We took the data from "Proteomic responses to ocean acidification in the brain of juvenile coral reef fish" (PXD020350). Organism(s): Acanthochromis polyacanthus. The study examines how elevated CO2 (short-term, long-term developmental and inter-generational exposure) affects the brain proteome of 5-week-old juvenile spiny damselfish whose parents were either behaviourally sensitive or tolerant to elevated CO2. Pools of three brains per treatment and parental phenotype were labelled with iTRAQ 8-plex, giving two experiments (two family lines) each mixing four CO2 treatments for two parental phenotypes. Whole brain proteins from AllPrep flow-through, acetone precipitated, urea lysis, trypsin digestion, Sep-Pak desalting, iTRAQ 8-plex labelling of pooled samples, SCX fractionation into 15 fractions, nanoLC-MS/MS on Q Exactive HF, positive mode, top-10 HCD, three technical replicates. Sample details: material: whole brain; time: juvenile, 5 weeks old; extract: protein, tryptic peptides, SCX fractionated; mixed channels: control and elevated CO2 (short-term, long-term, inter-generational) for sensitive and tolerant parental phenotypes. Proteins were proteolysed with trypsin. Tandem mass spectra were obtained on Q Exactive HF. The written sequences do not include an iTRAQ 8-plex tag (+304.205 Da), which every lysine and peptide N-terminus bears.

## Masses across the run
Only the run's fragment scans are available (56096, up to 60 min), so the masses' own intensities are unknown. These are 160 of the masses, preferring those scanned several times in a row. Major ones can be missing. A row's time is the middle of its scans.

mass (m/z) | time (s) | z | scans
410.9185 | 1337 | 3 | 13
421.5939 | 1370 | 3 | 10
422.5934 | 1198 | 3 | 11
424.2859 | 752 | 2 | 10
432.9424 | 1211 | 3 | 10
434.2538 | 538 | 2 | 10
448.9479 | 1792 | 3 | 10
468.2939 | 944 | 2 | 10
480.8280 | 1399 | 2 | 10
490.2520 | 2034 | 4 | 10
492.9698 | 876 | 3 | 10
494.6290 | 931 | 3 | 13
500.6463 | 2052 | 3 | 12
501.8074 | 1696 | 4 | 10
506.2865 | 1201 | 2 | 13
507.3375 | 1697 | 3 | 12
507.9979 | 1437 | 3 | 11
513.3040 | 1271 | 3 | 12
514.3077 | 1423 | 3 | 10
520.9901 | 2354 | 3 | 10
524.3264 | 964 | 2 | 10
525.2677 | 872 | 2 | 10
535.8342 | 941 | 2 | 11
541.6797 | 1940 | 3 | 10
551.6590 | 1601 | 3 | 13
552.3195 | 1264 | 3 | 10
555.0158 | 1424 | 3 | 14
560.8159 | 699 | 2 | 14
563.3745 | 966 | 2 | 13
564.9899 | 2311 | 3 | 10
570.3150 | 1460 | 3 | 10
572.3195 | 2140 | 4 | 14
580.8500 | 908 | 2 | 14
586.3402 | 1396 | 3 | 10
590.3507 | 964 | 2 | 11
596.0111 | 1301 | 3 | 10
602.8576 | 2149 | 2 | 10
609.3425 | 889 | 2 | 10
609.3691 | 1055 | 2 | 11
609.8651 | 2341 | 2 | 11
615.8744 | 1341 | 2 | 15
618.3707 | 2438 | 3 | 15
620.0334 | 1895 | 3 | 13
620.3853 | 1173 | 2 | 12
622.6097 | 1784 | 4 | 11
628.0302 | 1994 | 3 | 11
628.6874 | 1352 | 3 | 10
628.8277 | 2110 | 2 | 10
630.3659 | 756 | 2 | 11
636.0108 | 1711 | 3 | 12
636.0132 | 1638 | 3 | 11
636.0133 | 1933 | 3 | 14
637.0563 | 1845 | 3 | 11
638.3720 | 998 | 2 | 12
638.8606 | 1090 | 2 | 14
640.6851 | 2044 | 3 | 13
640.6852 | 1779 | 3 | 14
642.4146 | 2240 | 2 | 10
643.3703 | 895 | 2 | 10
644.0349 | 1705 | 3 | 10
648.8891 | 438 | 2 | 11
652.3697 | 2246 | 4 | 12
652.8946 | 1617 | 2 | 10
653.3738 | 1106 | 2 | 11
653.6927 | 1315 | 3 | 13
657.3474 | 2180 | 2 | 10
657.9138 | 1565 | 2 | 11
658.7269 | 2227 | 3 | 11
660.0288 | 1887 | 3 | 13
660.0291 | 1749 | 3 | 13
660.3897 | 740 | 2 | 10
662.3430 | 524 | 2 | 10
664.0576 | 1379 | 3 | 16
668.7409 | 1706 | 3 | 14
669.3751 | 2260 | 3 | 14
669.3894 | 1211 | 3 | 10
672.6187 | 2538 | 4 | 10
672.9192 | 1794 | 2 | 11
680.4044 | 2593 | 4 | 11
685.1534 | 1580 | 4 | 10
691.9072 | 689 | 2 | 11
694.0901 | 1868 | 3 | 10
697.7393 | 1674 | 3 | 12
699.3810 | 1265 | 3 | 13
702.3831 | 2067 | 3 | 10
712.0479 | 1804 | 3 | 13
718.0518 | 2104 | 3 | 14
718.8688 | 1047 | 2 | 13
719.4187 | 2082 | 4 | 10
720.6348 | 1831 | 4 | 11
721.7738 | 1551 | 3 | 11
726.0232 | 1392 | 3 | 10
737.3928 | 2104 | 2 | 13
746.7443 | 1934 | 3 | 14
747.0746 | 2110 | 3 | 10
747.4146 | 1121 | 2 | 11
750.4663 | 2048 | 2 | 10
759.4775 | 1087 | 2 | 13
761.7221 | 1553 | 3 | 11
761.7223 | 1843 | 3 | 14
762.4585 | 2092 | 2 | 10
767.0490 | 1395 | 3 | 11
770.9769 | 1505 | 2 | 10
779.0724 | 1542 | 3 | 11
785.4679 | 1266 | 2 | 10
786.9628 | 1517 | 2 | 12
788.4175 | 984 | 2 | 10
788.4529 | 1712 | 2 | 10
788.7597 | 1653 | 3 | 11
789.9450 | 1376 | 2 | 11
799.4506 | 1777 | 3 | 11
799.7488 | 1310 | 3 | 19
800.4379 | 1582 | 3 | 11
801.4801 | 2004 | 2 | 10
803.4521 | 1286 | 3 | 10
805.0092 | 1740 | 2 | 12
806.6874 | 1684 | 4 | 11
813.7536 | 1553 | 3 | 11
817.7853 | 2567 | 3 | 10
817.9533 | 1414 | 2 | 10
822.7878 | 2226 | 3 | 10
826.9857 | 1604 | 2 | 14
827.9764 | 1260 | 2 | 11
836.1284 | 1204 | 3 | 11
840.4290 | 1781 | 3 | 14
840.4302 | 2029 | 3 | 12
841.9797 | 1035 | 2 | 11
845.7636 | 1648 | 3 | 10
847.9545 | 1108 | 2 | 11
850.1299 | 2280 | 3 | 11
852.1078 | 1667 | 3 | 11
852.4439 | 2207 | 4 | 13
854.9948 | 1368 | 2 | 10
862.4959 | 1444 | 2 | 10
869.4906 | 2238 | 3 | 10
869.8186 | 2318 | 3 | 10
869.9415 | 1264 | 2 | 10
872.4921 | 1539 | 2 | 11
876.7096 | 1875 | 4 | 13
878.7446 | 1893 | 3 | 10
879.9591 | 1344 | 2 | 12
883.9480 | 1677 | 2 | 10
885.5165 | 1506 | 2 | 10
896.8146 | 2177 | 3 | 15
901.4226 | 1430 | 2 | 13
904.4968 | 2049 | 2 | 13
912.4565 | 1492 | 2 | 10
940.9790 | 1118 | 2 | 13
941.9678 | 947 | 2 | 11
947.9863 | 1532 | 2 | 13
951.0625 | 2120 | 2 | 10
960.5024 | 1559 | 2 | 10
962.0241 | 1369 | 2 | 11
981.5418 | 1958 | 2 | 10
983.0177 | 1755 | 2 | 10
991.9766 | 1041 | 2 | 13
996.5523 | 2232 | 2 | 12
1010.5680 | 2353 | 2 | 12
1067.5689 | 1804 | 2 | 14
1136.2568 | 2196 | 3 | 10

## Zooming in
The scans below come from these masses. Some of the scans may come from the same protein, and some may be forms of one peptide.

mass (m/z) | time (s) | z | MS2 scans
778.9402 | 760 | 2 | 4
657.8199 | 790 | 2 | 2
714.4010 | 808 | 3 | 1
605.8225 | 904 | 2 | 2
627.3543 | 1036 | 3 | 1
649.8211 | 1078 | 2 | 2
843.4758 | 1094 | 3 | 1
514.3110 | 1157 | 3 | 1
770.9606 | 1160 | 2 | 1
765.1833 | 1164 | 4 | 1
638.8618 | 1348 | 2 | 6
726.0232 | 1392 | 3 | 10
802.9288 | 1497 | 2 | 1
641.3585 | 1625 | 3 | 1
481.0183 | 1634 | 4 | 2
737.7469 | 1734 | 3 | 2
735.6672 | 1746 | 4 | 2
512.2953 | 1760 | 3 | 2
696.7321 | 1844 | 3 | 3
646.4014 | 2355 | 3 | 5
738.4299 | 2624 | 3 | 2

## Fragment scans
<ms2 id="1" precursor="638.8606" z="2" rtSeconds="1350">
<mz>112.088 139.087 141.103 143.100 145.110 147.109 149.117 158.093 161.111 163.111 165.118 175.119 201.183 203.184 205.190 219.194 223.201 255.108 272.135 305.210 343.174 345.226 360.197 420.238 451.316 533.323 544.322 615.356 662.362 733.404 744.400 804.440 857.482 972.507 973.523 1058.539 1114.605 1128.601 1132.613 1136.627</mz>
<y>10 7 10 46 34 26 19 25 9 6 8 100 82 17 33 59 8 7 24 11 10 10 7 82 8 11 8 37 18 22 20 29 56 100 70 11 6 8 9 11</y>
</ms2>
Fragment assignments: y1 +R (175.12), y3 +AN (360.20), y5 +AL (544.32), y6 +A (615.36), y7 +E (744.40), y8 +L (857.48), b1 +D (420.24), b2 +L (533.32), b3 +E (662.36), b4 +A (733.40), b5 +A (804.44), y1-NH3 (158.09), y2-NH3 (272.14), y3-NH3 (343.17), immonium R-NH3 (112.09), cleaved tag (305.21)
Plausible peptides:
1) DLEAALANR (confidence 0.99)
From: MICOS complex subunit MIC60 (A0A3Q1G0K2)

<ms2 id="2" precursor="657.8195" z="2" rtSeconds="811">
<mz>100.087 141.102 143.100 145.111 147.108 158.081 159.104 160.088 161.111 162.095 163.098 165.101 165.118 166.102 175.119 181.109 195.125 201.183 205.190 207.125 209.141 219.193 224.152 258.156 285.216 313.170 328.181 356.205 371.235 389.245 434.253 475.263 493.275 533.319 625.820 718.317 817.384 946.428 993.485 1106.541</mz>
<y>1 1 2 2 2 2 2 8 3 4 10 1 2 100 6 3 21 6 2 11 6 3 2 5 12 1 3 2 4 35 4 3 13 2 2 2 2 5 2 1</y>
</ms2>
Fragment assignments: y1 +R (175.12), b1 +E (434.25), b2 +V (533.32), b6 (993.49), y2-CH4SO (258.16), y6-CH4SO (718.32), y7-CH4SO (817.38), p-CH4SO(2+) (625.82)
Plausible peptides:
1) EVMEAEM[Oxidation]R (confidence 0.80)
2) EVM[Oxidation]EAEMR (confidence 0.10)
These differ only in where the modification sits.
From: MICOS complex subunit MIC60 (A0A3Q1G0K2)

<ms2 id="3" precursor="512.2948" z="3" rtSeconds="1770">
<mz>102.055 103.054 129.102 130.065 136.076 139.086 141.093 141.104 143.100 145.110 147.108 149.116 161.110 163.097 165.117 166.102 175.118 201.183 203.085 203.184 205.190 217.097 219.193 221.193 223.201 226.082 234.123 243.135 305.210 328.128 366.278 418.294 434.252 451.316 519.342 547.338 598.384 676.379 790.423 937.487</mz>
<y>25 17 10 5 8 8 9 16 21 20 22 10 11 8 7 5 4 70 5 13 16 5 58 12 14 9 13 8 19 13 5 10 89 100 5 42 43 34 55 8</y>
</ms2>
Fragment assignments: y1 +K (451.32), y2 +F (598.38), b1 +E (434.25), b2 +L (547.34), b3 +E (676.38), b4 +N (790.42), b5 +F (937.49), a2 (519.34), LE internal (243.14), immonium E (102.06), cleaved tag (305.21)
Plausible peptides:
1) ELENFFK (confidence 0.99)
From: Calbindin 2b (A0A3Q1GA60)

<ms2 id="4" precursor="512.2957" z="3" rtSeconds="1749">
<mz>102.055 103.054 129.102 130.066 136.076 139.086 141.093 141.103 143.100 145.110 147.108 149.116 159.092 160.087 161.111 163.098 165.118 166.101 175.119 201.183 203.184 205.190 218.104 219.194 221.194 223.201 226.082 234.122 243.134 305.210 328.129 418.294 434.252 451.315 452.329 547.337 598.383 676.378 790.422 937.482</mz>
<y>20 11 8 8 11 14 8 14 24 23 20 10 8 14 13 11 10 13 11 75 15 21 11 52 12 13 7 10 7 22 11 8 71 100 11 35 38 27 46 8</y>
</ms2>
The same precursor as scan 3 and at about the same time. Shared peaks include that scan's b1, b2, b3, b4, b5, y1 and y2.
Fragment assignments: y1 +K (451.32), y2 +F (598.38), b1 +E (434.25), b2 +L (547.34), b3 +E (676.38), b4 +N (790.42), b5 +F (937.48), immonium E (102.06), cleaved tag (305.21)
Plausible peptides:
1) ELENFFK (confidence 0.99)
From: Calbindin 2b (A0A3Q1GA60)

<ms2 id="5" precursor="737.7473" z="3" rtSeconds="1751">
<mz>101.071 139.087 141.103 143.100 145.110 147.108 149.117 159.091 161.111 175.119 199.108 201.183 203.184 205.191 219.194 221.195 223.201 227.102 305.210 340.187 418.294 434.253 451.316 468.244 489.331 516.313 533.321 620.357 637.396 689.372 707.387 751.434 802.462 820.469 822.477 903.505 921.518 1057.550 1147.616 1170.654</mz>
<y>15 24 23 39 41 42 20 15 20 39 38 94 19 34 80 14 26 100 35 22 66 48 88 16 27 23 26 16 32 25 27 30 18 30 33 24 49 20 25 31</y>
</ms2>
Fragment assignments: y1 +K (451.32), y2 +W (637.40), y3 +N (751.43), y4 +A (822.48), b1 +E (434.25), b2 +V (533.32), b3 +S (620.36), b4 +S (707.39), b5 +L (820.47), b6 +T (921.52), b8 +PE (1147.62), b4-H2O (689.37), b5-H2O (802.46), b6-H2O (903.51), PEI internal (340.19), PEIQ internal (468.24), immonium Q (101.07), immonium W (159.09), cleaved tag (305.21)
Plausible peptides:
1) EVSSLTPEIQANWK picked at isotope +1 (confidence 0.98)
From: MICOS complex subunit MIC60 (A0A3Q1G0K2)

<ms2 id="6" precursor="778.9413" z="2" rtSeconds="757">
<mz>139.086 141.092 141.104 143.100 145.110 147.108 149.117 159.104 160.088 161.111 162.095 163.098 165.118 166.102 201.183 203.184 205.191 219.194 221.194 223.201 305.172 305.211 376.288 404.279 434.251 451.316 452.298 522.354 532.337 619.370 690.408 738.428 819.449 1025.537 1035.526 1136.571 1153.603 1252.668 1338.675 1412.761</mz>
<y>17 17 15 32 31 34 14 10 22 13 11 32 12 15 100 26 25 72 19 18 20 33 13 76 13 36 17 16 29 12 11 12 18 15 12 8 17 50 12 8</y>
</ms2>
Fragment assignments: y1 +K (451.32), y2 +A (522.35), y4 +SE (738.43), y7 +SAE (1025.54), y8 +Q (1153.60), b1 +V (404.28), b2 +Q (532.34), b3 +S (619.37), b4 +A (690.41), b5 +E (819.45), b7 +SE (1035.53), y8-NH3 (1136.57), a1 (376.29), cleaved tag (305.21)
Plausible peptides:
1) VQSAESEAK (confidence 0.99)
From: MICOS complex subunit MIC60 (A0A3Q1G0K2)

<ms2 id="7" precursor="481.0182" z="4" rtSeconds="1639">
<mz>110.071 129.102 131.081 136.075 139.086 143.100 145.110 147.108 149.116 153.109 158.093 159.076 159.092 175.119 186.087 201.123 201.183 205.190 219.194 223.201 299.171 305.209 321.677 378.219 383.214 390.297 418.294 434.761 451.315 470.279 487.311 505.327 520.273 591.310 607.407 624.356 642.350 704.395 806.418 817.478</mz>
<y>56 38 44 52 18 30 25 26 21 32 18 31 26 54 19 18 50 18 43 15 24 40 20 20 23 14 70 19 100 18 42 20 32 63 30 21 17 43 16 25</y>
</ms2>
Fragment assignments: y1 +R (175.12), y3 +AH (383.21), y4 +H (520.27), y5 +A (591.31), y6 +I (704.40), y7 +L (817.48), b1 +L (418.29), b2 +S (505.33), b5 +ADD (806.42), y1-NH3 (158.09), a1 (390.30), LNA internal (299.17), immonium H (110.07), cleaved tag (305.21)
Plausible peptides:
1) LSADDLNALIAHAHR (confidence 0.99)
From: MICOS complex subunit MIC60 (A0A3Q1G0K2)

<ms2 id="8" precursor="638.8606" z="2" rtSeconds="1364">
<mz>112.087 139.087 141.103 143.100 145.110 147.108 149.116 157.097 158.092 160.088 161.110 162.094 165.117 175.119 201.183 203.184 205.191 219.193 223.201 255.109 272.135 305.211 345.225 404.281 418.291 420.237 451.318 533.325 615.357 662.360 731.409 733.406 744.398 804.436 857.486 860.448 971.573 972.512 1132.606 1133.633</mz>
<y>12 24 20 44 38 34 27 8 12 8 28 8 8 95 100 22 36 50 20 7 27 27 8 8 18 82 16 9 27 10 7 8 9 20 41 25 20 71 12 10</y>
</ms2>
The same precursor as scan 1 and at about the same time. The peaks in common include that scan's b2, b3, b4, b5, y1, y6, y7 and y8.
Fragment assignments: y1 +R (175.12), y6 (615.36), y7 +E (744.40), y8 +L (857.49), b1 +D (420.24), b2 +L (533.33), b3 +E (662.36), b4 +A (733.41), b5 +A (804.44), y1-NH3 (158.09), y2-NH3 (272.14), immonium R-NH3 (112.09), cleaved tag (305.21)
Plausible peptides:
1) DLEAALANR (confidence 0.99)
From: MICOS complex subunit MIC60 (A0A3Q1G0K2)

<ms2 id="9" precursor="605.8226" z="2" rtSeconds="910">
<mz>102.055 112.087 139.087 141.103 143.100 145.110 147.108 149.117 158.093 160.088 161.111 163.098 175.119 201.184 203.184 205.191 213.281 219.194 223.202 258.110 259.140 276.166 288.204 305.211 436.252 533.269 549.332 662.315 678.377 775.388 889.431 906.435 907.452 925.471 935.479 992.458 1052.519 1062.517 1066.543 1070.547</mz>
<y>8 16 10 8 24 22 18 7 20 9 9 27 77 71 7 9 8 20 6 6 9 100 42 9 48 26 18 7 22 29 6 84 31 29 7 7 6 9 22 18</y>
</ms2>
Fragment assignments: y1 +R (175.12), y2 +T (276.17), y4 +QE (533.27), y5 +E (662.32), y6 +L (775.39), b1 +M (436.25), b2 +L (549.33), b3 +E (678.38), b5 +QE (935.48), y1-NH3 (158.09), y2-NH3 (259.14), immonium E (102.06), immonium R-NH3 (112.09), cleaved tag (305.21)
Plausible peptides:
1) MLEQETR (confidence 0.99)
From: MICOS complex subunit MIC60 (A0A3Q1G0K2)

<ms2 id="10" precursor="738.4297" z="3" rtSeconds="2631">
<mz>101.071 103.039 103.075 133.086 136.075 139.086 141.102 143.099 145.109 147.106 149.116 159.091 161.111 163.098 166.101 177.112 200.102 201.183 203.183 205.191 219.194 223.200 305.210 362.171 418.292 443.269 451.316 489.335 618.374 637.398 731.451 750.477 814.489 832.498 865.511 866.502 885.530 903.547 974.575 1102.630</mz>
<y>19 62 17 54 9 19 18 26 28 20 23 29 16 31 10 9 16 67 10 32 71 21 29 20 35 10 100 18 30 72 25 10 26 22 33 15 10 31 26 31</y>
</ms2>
Fragment assignments: y1 +K (451.32), y2 +W (637.40), y3 +I (750.48), y4 +D (865.51), b1 +L (418.29), b2 +A (489.34), b3 +E (618.37), b4 +L (731.45), b5 +T (832.50), b6 +A (903.55), b7 +A (974.58), b8 +Q (1102.63), b5-H2O (814.49), b6-H2O (885.53), AQ internal (200.10), FVD internal (362.17), immonium Q (101.07), immonium W (159.09), cleaved tag (305.21)
Plausible peptides:
1) LAELTAAQFVDIWK (confidence 0.99)
From: Calbindin 2b (A0A3Q1GA60)

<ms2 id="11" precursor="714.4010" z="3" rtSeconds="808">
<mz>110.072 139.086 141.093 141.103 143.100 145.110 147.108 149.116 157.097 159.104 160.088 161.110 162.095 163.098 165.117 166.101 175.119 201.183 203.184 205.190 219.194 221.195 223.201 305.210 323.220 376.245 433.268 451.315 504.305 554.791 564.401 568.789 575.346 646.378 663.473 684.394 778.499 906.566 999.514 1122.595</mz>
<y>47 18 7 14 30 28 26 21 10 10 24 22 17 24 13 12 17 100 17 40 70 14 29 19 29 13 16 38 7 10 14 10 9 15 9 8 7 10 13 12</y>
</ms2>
Fragment assignments: y1 +K (451.32), y2 +L (564.40), y3 +V (663.47), y4 +D (778.50), y5 +Q (906.57), b1 +Q (433.27), b2 +A (504.31), b3 +A (575.35), b4 +A (646.38), b7 +HTD (999.51), b8(2+) +H (568.79), immonium H (110.07), cleaved tag (305.21)
Plausible peptides:
1) QAAAHTDHVQDVLK (confidence 0.99)
From: MICOS complex subunit MIC60 (A0A3Q1G0K2)

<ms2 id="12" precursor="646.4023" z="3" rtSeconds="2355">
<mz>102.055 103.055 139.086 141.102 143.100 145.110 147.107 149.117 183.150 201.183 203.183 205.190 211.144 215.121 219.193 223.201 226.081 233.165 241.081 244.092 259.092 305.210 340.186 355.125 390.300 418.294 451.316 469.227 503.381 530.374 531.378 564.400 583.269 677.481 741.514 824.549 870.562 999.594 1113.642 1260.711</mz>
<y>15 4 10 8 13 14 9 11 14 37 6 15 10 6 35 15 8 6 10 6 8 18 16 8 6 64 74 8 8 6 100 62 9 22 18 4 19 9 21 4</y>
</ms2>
Fragment assignments: y1 +K (451.32), y2 +L (564.40), y3 +L (677.48), y4 +F (824.55), b1 +L (418.29), b2 +L (531.38), b4 +PI (741.51), b5 +E (870.56), b6 +E (999.59), b7 +N (1113.64), b8 +F (1260.71), a1 (390.30), a2 (503.38), LP-CO internal (183.15), LP internal (211.14), EN-H2O internal (226.08), EE-H2O internal (241.08), EN internal (244.09), EE internal (259.09), PIE internal (340.19), PIEE internal (469.23), PIEEN internal (583.27), immonium E (102.06), cleaved tag (305.21)
Plausible peptides:
1) LLPIEENFLLK (confidence 0.99)
From: Calbindin 2b (A0A3Q1GA60)

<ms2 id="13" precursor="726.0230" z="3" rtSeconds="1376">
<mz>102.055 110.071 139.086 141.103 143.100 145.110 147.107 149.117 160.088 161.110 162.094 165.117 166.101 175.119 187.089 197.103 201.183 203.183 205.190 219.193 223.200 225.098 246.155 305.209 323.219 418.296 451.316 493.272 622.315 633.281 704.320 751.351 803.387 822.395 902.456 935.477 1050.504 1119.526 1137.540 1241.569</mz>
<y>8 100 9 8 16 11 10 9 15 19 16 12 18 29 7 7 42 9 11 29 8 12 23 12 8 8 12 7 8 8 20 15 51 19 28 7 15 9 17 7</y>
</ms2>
Fragment assignments: y1 +R (175.12), y2 +A (246.16), y5 +EEE (633.28), y6 +A (704.32), y7 +V (803.39), y8 +V (902.46), y11 +DSH (1241.57), b2 +GM (493.27), b3 +E (622.32), b4 +E (751.35), b5 +A (822.40), b6 +I (935.48), b7 +D (1050.50), b8 +S (1137.54), b8-H2O (1119.53), SH-CO internal (197.10), SH internal (225.10), immonium E (102.06), immonium H (110.07), cleaved tag (305.21)
Plausible peptides:
1) GMEEAIDSHVVAEEEAR (confidence 0.99)
From: MICOS complex subunit MIC60 (A0A3Q1G0K2)

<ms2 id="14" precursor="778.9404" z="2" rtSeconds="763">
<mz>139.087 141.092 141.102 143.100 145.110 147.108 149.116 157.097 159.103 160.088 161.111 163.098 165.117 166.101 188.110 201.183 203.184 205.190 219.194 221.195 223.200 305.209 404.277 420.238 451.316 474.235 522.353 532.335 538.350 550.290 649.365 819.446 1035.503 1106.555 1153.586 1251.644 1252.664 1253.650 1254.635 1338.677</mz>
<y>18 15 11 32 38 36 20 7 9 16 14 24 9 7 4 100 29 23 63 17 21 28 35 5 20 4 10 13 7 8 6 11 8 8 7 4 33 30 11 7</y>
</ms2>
Same precursor as scan 6 and at about the same time. Recurring here: scan 6's b1, b2, b5, y1, y2 and y8.
Fragment assignments: y1 +K (451.32), y2 +A (522.35), y8 (1153.59), b1 +V (404.28), b2 +Q (532.34), b5 +SAE (819.45), b8 +SEA (1106.56), cleaved tag (305.21)
Plausible peptides:
1) VQSAESEAK (confidence 0.90)
From: MICOS complex subunit MIC60 (A0A3Q1G0K2)

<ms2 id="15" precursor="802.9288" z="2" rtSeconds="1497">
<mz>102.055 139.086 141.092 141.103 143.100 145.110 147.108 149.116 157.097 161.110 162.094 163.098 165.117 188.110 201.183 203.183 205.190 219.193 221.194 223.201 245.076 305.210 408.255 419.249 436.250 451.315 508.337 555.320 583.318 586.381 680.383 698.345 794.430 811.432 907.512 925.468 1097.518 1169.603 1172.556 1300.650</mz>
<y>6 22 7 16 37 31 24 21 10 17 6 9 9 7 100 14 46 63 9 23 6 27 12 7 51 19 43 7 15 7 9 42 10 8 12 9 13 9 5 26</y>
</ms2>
Fragment assignments: y1 +K (451.32), y2 +G (508.34), y4 +GD (680.38), y5 +N (794.43), y6 +L (907.51), y8 +FD (1169.60), b1 +M (436.25), b2 +F (583.32), b3 +D (698.35), b4 +L (811.43), b5 +N (925.47), b7 +GD (1097.52), a1 (408.26), a2 (555.32), cleaved tag (305.21)
Plausible peptides:
1) MFDLNGDGK (confidence 0.99)
From: Calbindin 2b (A0A3Q1GA60)

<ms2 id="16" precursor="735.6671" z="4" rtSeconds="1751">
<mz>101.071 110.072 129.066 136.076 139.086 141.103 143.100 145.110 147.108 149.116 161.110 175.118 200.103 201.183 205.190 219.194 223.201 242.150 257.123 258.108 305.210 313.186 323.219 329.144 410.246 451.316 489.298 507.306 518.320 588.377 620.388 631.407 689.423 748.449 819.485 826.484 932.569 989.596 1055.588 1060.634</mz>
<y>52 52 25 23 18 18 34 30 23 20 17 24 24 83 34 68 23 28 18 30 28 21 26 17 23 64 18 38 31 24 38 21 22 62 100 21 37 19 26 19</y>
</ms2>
Fragment assignments: y1 +K (451.32), y2 +H (588.38), y3 +T (689.42), y4 +H (826.48), y6 +TQ (1055.59), b2 +TT (507.31), b3 +L (620.39), b4 +Q (748.45), b5 +A (819.49), b6 +I (932.57), b7 +G (989.60), b8 +A (1060.63), b2-H2O (489.30), GA internal (129.07), QA internal (200.10), LQ internal (242.15), GAQ internal (257.12), QE internal (258.11), LQA internal (313.19), AQE internal (329.14), immonium Q (101.07), immonium H (110.07), cleaved tag (305.21)
Plausible peptides:
1) TTLQAIGAQEAALQAITQHTHK (confidence 0.99)
From: MICOS complex subunit MIC60 (A0A3Q1G0K2)

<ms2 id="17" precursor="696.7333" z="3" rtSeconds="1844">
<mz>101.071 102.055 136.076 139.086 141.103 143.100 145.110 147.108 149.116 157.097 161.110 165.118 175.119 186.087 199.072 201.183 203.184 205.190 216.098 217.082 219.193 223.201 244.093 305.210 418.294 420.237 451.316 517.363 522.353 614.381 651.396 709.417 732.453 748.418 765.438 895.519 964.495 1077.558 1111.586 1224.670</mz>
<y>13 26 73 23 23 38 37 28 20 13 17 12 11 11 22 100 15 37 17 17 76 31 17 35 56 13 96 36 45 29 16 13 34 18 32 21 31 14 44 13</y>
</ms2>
Fragment assignments: y1 +K (451.32), y2 +A (522.35), y3 +E (651.40), y4 +N (765.44), b1 +I (418.29), b2 +V (517.36), b4 +SQ (732.45), b5 +Y (895.52), b7 +SE (1111.59), b8 +L (1224.67), y4-NH3 (748.42), immonium Q (101.07), immonium E (102.06), immonium Y (136.08), cleaved tag (305.21)
Plausible peptides:
1) IVSQYSELVNEAK (confidence 0.99)
From: MICOS complex subunit MIC60 (A0A3Q1G0K2)

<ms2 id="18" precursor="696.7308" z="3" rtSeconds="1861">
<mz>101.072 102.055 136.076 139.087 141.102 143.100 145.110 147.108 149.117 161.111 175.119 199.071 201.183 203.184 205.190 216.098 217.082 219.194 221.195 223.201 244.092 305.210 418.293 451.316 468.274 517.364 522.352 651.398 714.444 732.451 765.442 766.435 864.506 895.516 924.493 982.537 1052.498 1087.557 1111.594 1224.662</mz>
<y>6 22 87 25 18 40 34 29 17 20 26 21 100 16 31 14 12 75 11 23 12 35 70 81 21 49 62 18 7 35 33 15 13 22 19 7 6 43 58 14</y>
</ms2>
The same precursor as scan 17 and at about the same time. The peaks in common include that scan's b4, b5, b7, b8, y1, y2, y3 and y4.
Fragment assignments: y1 +K (451.32), y2 +A (522.35), y3 +E (651.40), y4 +N (765.44), y5 +V (864.51), b1 +I (418.29), b2 +V (517.36), b4 +SQ (732.45), b5 +Y (895.52), b6 +S (982.54), b7 +E (1111.59), b8 +L (1224.66), b4-H2O (714.44), SE-H2O internal (199.07), SQ internal (216.10), SE internal (217.08), NE internal (244.09), immonium Q (101.07), immonium E (102.06), immonium Y (136.08), cleaved tag (305.21)
Plausible peptides:
1) IVSQYSELVNEAK (confidence 0.99)
From: MICOS complex subunit MIC60 (A0A3Q1G0K2)

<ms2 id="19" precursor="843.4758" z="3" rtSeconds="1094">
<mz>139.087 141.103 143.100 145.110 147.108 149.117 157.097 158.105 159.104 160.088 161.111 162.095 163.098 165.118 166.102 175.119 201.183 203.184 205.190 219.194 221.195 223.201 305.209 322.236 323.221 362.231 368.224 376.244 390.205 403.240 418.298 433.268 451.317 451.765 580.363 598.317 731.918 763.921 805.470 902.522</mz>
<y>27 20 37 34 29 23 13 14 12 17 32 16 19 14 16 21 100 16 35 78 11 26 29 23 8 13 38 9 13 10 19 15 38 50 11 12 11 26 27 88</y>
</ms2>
Fragment assignments: y1 +K (451.32), y2 +E (580.36), y4 +PQ (805.47), y4(2+) (403.24), y5 +P (902.52), y5(2+) (451.77), b1 +L (418.30), b8(2+) (763.92)
Plausible peptides:
1) LKEAM[Oxidation]EAEVPPQEK picked at isotope +1 (confidence 0.80)
2) anything else (confidence 0.20)
From: MICOS complex subunit MIC60 (A0A3Q1G0K2), if the peptide is right

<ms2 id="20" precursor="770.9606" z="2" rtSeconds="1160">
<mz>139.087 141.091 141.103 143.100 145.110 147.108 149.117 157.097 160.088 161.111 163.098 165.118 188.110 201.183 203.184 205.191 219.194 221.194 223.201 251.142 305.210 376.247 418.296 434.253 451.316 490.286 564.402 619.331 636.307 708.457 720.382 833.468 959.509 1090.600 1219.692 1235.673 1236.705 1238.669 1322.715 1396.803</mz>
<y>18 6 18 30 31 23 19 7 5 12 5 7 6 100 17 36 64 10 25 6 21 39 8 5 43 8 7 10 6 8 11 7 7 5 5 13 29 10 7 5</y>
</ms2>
Fragment assignments: y1 +K (451.32), y2 +L (564.40), y4 +GS (708.46), b1 +A (376.25), b2 +N (490.29), b3 +E (619.33), b4 +T (720.38), b5 +L (833.47), b8 +GSL (1090.60), b7-H2O (959.51), cleaved tag (305.21)
Plausible peptides:
1) ANETLGSLK (confidence 0.99)
From: MICOS complex subunit MIC60 (A0A3Q1G0K2)

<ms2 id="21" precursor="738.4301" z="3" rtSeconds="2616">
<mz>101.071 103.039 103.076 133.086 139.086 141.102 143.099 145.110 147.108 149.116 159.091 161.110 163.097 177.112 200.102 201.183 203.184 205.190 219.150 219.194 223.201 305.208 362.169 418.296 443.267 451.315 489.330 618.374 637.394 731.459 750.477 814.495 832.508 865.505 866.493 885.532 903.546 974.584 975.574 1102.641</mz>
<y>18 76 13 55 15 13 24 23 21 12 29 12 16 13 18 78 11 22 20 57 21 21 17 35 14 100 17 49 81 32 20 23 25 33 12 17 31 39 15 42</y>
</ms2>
Same precursor as scan 10 and at about the same time. The peaks in common include that scan's b5, b6, b7, b8, y1, y2, y3 and y4.
Fragment assignments: y1 +K (451.32), y2 +W (637.39), y3 +I (750.48), y4 +D (865.51), b1 +L (418.30), b2 +A (489.33), b3 +E (618.37), b4 +L (731.46), b5 +T (832.51), b6 +A (903.55), b7 +A (974.58), b8 +Q (1102.64), b5-H2O (814.50), b6-H2O (885.53), AQ internal (200.10), FVD internal (362.17), immonium Q (101.07), immonium W (159.09)
Plausible peptides:
1) LAELTAAQFVDIWK (confidence 0.99)
From: Calbindin 2b (A0A3Q1GA60)

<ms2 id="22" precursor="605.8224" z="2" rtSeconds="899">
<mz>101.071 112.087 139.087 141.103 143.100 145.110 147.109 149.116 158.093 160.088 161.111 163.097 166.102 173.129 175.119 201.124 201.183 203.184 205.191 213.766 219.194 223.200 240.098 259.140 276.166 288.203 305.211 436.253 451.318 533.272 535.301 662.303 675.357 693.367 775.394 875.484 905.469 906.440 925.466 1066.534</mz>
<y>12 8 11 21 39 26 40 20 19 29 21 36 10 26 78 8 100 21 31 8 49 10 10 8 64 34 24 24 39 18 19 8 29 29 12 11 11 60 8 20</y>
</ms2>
Same precursor as scan 9 and at about the same time. Recurring here: scan 9's b1, y1, y2, y4, y5 and y6.
Fragment assignments: y1 +R (175.12), y2 +T (276.17), y4 +QE (533.27), y5 +E (662.30), y6 +L (775.39), b1 +M (436.25), y1-NH3 (158.09), y2-NH3 (259.14), immonium Q (101.07), immonium R-NH3 (112.09), cleaved tag (305.21)
Plausible peptides:
1) MLEQETR (confidence 0.99)
From: MICOS complex subunit MIC60 (A0A3Q1G0K2)

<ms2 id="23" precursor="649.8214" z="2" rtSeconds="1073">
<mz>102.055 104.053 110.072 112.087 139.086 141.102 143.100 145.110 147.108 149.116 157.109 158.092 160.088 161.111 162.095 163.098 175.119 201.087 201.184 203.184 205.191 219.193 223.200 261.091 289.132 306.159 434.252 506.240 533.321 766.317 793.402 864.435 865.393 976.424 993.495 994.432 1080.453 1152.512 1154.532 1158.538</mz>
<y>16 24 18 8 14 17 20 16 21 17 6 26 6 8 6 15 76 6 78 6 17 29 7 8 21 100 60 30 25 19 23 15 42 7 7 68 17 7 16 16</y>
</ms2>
Fragment assignments: y1 +R (175.12), y2 +M (306.16), y4 +AE (506.24), y6 +ME (766.32), y7 +V (865.39), b1 +E (434.25), b2 +V (533.32), b4 +ME (793.40), b5 +A (864.44), b6 +E (993.50), y1-H2O (157.11), y1-NH3 (158.09), y2-NH3 (289.13), EA internal (201.09), ME internal (261.09), immonium E (102.06), immonium M (104.05), immonium R-NH3 (112.09)
Plausible peptides:
1) EVMEAEMR (confidence 0.99)
From: MICOS complex subunit MIC60 (A0A3Q1G0K2)

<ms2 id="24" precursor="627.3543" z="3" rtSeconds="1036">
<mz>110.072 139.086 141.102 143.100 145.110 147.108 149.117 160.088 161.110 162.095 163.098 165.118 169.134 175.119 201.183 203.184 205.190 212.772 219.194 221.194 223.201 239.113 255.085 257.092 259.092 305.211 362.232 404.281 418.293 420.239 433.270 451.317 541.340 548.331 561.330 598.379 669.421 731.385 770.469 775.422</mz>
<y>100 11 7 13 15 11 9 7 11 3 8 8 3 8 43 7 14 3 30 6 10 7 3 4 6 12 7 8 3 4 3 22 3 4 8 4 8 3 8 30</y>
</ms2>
Fragment assignments: y1 +K (451.32), y2 +F (598.38), y3 +A (669.42), y4 +T (770.47), b1 +G (362.23), b2 +A (433.27), b4 +AG (561.33), b6 +VD (775.42), immonium H (110.07), cleaved tag (305.21)
Plausible peptides:
1) GAAGVDPTHTAFK (confidence 0.99)
From: Calbindin 2b (A0A3Q1GA60)

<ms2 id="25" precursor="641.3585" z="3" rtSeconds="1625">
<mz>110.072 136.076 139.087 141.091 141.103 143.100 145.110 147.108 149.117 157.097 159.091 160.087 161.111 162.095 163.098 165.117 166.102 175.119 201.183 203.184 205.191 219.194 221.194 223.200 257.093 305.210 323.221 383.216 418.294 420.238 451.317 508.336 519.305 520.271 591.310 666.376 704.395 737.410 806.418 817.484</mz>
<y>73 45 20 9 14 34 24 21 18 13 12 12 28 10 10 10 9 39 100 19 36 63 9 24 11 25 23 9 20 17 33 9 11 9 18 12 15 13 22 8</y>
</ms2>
Fragment assignments: y1 +R (175.12), y3 +AH (383.22), y4 +H (520.27), y5 +A (591.31), y6 +I (704.40), y7 +L (817.48), b1 +L (418.29), b5 (806.42), immonium H (110.07), cleaved tag (305.21)
Plausible peptides:
1) LSADDLNALIAHAHR picked at isotope +1 (confidence 0.99)
From: MICOS complex subunit MIC60 (A0A3Q1G0K2)

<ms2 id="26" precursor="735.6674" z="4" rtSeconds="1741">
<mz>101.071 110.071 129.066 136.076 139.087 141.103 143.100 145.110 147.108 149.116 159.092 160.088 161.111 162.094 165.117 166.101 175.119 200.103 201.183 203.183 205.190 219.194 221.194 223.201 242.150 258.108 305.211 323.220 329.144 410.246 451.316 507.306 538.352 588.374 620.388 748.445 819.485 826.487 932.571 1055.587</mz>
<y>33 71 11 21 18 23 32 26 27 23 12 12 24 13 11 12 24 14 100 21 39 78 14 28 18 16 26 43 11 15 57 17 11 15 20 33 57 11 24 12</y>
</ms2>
Same precursor as scan 16 and at about the same time. Recurring here: that scan's b3, b4, b5, b6, y1, y2, y4 and y6.
Fragment assignments: y1 +K (451.32), y2 +H (588.37), y4 +HT (826.49), y6 +TQ (1055.59), b2 +TT (507.31), b3 +L (620.39), b4 +Q (748.45), b5 +A (819.49), b6 +I (932.57), AIG internal (242.15), AQE internal (329.14), immonium Q (101.07), immonium H (110.07), cleaved tag (305.21)
Plausible peptides:
1) TTLQAIGAQEAALQAITQHTHK (confidence 0.90)
From: MICOS complex subunit MIC60 (A0A3Q1G0K2)

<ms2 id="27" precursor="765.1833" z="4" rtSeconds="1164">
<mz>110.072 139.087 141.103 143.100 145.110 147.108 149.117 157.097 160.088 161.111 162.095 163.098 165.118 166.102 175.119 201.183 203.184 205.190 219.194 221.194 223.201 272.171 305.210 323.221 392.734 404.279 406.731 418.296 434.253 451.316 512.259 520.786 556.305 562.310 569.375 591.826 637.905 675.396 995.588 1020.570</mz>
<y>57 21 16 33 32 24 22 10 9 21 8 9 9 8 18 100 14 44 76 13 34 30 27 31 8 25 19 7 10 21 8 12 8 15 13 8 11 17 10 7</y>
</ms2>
Fragment assignments: y1 +K (451.32), b1 +E (434.25), b2 +Q (562.31), b3 +I (675.40), b4(2+) +H (406.73), b6(2+) +ID (520.79), b7(2+) +A (556.31), b8(2+) +A (591.83), immonium H (110.07), cleaved tag (305.21)
Plausible peptides:
1) EQIHIDAALEHQKLEDQK (confidence 0.90)
From: MICOS complex subunit MIC60 (A0A3Q1G0K2)

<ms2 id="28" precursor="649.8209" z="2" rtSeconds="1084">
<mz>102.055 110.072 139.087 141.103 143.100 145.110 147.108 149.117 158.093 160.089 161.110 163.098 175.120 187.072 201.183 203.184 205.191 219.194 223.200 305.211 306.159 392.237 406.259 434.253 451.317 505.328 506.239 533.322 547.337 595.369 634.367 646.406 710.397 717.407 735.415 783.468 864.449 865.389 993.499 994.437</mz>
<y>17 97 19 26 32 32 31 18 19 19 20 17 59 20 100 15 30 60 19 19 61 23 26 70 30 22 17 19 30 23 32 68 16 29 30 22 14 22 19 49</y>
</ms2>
The same precursor as scan 23 and at about the same time. Shared peaks include scan 23's b1, b2, b5, b6, y1, y2, y4 and y7.
Fragment assignments: y1 +R (175.12), y2 +M (306.16), y4 +AE (506.24), y7 +VME (865.39), b1 +E (434.25), b2 +V (533.32), b5 +MEA (864.45), b6 +E (993.50), y1-NH3 (158.09), a1 (406.26), a2 (505.33), immonium E (102.06), cleaved tag (305.21)
Plausible peptides:
1) EVMEAEMR (confidence 0.99)
From: MICOS complex subunit MIC60 (A0A3Q1G0K2)

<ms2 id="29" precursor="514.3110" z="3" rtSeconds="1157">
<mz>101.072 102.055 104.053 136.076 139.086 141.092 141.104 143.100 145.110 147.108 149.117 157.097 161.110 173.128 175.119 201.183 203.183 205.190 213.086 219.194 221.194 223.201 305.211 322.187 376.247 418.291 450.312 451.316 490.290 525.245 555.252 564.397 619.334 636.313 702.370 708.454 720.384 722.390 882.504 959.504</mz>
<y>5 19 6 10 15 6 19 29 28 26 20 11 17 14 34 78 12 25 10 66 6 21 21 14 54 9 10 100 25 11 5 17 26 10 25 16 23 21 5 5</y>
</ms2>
The same neutral mass as scan 20, at another charge and at about the same time. Shared peaks include that scan's b1, b2, b3, b4, y1, y2 and y4.
Fragment assignments: y1 +K (451.32), y2 +L (564.40), y4 +GS (708.45), b1 +A (376.25), b2 +N (490.29), b3 +E (619.33), b4 +T (720.38), b4-H2O (702.37), b7-H2O (959.50), immonium E (102.06), cleaved tag (305.21)
Plausible peptides:
1) ANETLGSLK (confidence 0.99)
From: MICOS complex subunit MIC60 (A0A3Q1G0K2)

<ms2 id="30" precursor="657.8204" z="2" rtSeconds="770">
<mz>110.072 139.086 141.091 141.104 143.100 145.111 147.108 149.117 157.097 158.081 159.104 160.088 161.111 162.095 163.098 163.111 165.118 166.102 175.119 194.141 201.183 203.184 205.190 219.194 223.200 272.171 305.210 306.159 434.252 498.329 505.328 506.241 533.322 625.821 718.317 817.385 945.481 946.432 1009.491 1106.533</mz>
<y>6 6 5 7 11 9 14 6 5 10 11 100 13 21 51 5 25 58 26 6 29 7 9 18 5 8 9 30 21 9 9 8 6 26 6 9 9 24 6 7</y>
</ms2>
Relative to scan 23, this peptide measures about 16.00 Da heavier. Recurring here: scan 23's b1, b2, y1, y2 and y4. Moved by the same mass: that scan's b6 to 1009.49.
Fragment assignments: y1 +R (175.12), y2 +M (306.16), y4 +AE (506.24), b1 +E (434.25), b2 +V (533.32), b6 (1009.49), y6-CH4SO (718.32), y7-CH4SO (817.39), b6-CH4SO (945.48), a2 (505.33), p-CH4SO(2+) (625.82), cleaved tag (305.21)
Plausible peptides:
1) EVM[Oxidation]EAEMR (confidence 0.99)
From: MICOS complex subunit MIC60 (A0A3Q1G0K2)

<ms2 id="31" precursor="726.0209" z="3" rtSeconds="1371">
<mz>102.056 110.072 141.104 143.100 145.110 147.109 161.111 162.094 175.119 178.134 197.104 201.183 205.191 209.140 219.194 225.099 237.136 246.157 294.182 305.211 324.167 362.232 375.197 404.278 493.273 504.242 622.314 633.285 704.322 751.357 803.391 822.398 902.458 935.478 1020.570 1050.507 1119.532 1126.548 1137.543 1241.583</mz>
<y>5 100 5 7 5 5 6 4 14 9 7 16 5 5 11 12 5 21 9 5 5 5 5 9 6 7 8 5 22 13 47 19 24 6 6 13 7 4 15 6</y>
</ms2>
The same precursor as scan 13 and at about the same time. Recurring here: scan 13's b8, y1, y2, y5, y6, y7, y8 and y11.
Fragment assignments: y1 +R (175.12), y2 +A (246.16), y3 +E (375.20), y4 +E (504.24), y5 +E (633.29), y6 +A (704.32), y7 +V (803.39), y8 +V (902.46), y10 +SH (1126.55), y11 +D (1241.58), b1 +G (362.23), b2 +M (493.27), b3 +E (622.31), b4 +E (751.36), b5 +A (822.40), b6 +I (935.48), b7 +D (1050.51), b8 +S (1137.54), b8-H2O (1119.53), SH-CO internal (197.10), HV-CO internal (209.14), SH internal (225.10), HV internal (237.14), SHV internal (324.17), immonium E (102.06), immonium H (110.07), cleaved tag (305.21)
Plausible peptides:
1) GMEEAIDSHVVAEEEAR (confidence 0.99)
From: MICOS complex subunit MIC60 (A0A3Q1G0K2)

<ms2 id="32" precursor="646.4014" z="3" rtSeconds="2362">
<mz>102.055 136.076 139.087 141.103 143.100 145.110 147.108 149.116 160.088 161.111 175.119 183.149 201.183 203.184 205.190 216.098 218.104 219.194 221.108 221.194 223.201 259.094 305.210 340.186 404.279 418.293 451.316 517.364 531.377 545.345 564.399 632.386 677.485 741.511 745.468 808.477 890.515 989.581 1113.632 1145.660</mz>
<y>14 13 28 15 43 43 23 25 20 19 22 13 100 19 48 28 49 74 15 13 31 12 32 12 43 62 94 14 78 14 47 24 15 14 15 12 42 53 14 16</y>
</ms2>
Same precursor as scan 12 and at about the same time. Shared peaks include scan 12's b1, b2, b4, b7, y1, y2 and y3.
Fragment assignments: y1 +K (451.32), y2 +L (564.40), y3 +L (677.49), b1 +L (418.29), b2 +L (531.38), b4 +PI (741.51), b7 +EEN (1113.63), PIE internal (340.19), immonium E (102.06), cleaved tag (305.21)
Plausible peptides:
1) LLPIEENFLLK (confidence 0.99)
From: Calbindin 2b (A0A3Q1GA60)

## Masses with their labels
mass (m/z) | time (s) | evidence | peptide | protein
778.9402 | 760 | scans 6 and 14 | VQSAESEAK | MICOS complex subunit MIC60 (A0A3Q1G0K2)
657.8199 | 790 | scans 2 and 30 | EVM[Oxidation]EAEMR | MICOS complex subunit MIC60 (A0A3Q1G0K2)
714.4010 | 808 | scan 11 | QAAAHTDHVQDVLK | MICOS complex subunit MIC60 (A0A3Q1G0K2)
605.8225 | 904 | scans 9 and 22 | MLEQETR | MICOS complex subunit MIC60 (A0A3Q1G0K2)
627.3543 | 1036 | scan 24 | GAAGVDPTHTAFK | Calbindin 2b (A0A3Q1GA60)
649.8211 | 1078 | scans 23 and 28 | EVMEAEMR | MICOS complex subunit MIC60 (A0A3Q1G0K2)
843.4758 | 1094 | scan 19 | LKEAM[Oxidation]EAEVPPQEK picked at isotope +1 (uncertain) | MICOS complex subunit MIC60 (A0A3Q1G0K2), if the peptide is right
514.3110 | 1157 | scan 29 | ANETLGSLK | MICOS complex subunit MIC60 (A0A3Q1G0K2)
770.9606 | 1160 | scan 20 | ANETLGSLK | MICOS complex subunit MIC60 (A0A3Q1G0K2)
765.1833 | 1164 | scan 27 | EQIHIDAALEHQKLEDQK | MICOS complex subunit MIC60 (A0A3Q1G0K2)
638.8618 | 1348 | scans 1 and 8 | DLEAALANR | MICOS complex subunit MIC60 (A0A3Q1G0K2)
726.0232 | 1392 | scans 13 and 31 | GMEEAIDSHVVAEEEAR | MICOS complex subunit MIC60 (A0A3Q1G0K2)
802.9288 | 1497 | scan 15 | MFDLNGDGK | Calbindin 2b (A0A3Q1GA60)
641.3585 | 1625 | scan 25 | LSADDLNALIAHAHR picked at isotope +1 | MICOS complex subunit MIC60 (A0A3Q1G0K2)
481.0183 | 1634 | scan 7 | LSADDLNALIAHAHR | MICOS complex subunit MIC60 (A0A3Q1G0K2)
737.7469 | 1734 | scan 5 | EVSSLTPEIQANWK picked at isotope +1 | MICOS complex subunit MIC60 (A0A3Q1G0K2)
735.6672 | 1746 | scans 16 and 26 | TTLQAIGAQEAALQAITQHTHK | MICOS complex subunit MIC60 (A0A3Q1G0K2)
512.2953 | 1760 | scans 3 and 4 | ELENFFK | Calbindin 2b (A0A3Q1GA60)
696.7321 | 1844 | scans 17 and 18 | IVSQYSELVNEAK | MICOS complex subunit MIC60 (A0A3Q1G0K2)
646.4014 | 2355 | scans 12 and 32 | LLPIEENFLLK | Calbindin 2b (A0A3Q1GA60)
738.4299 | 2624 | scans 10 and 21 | LAELTAAQFVDIWK | Calbindin 2b (A0A3Q1GA60)

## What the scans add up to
- Scans 1, 2, 5, 6, 7, 8, 9, 11, 13, 14, 16, 17, 18, 20, 22, 23, 25, 26, 27, 28, 29, 30 and 31: 12 peptides of MICOS complex subunit MIC60 (A0A3Q1G0K2). These scans cover residues 249-270, 290-298, 312-320, 359-380, 386-399, 405-419, 435-452, 482-489, 495-508, 526-532 and 557-573 of its 765 residues. Scan 19 may belong here too.
- Scans 3, 4, 10, 12, 15, 21, 24 and 32: 5 peptides of Calbindin 2b (A0A3Q1GA60). These scans cover residues 13-26, 40-46, 54-66, 163-171 and 180-190 of its 272 residues.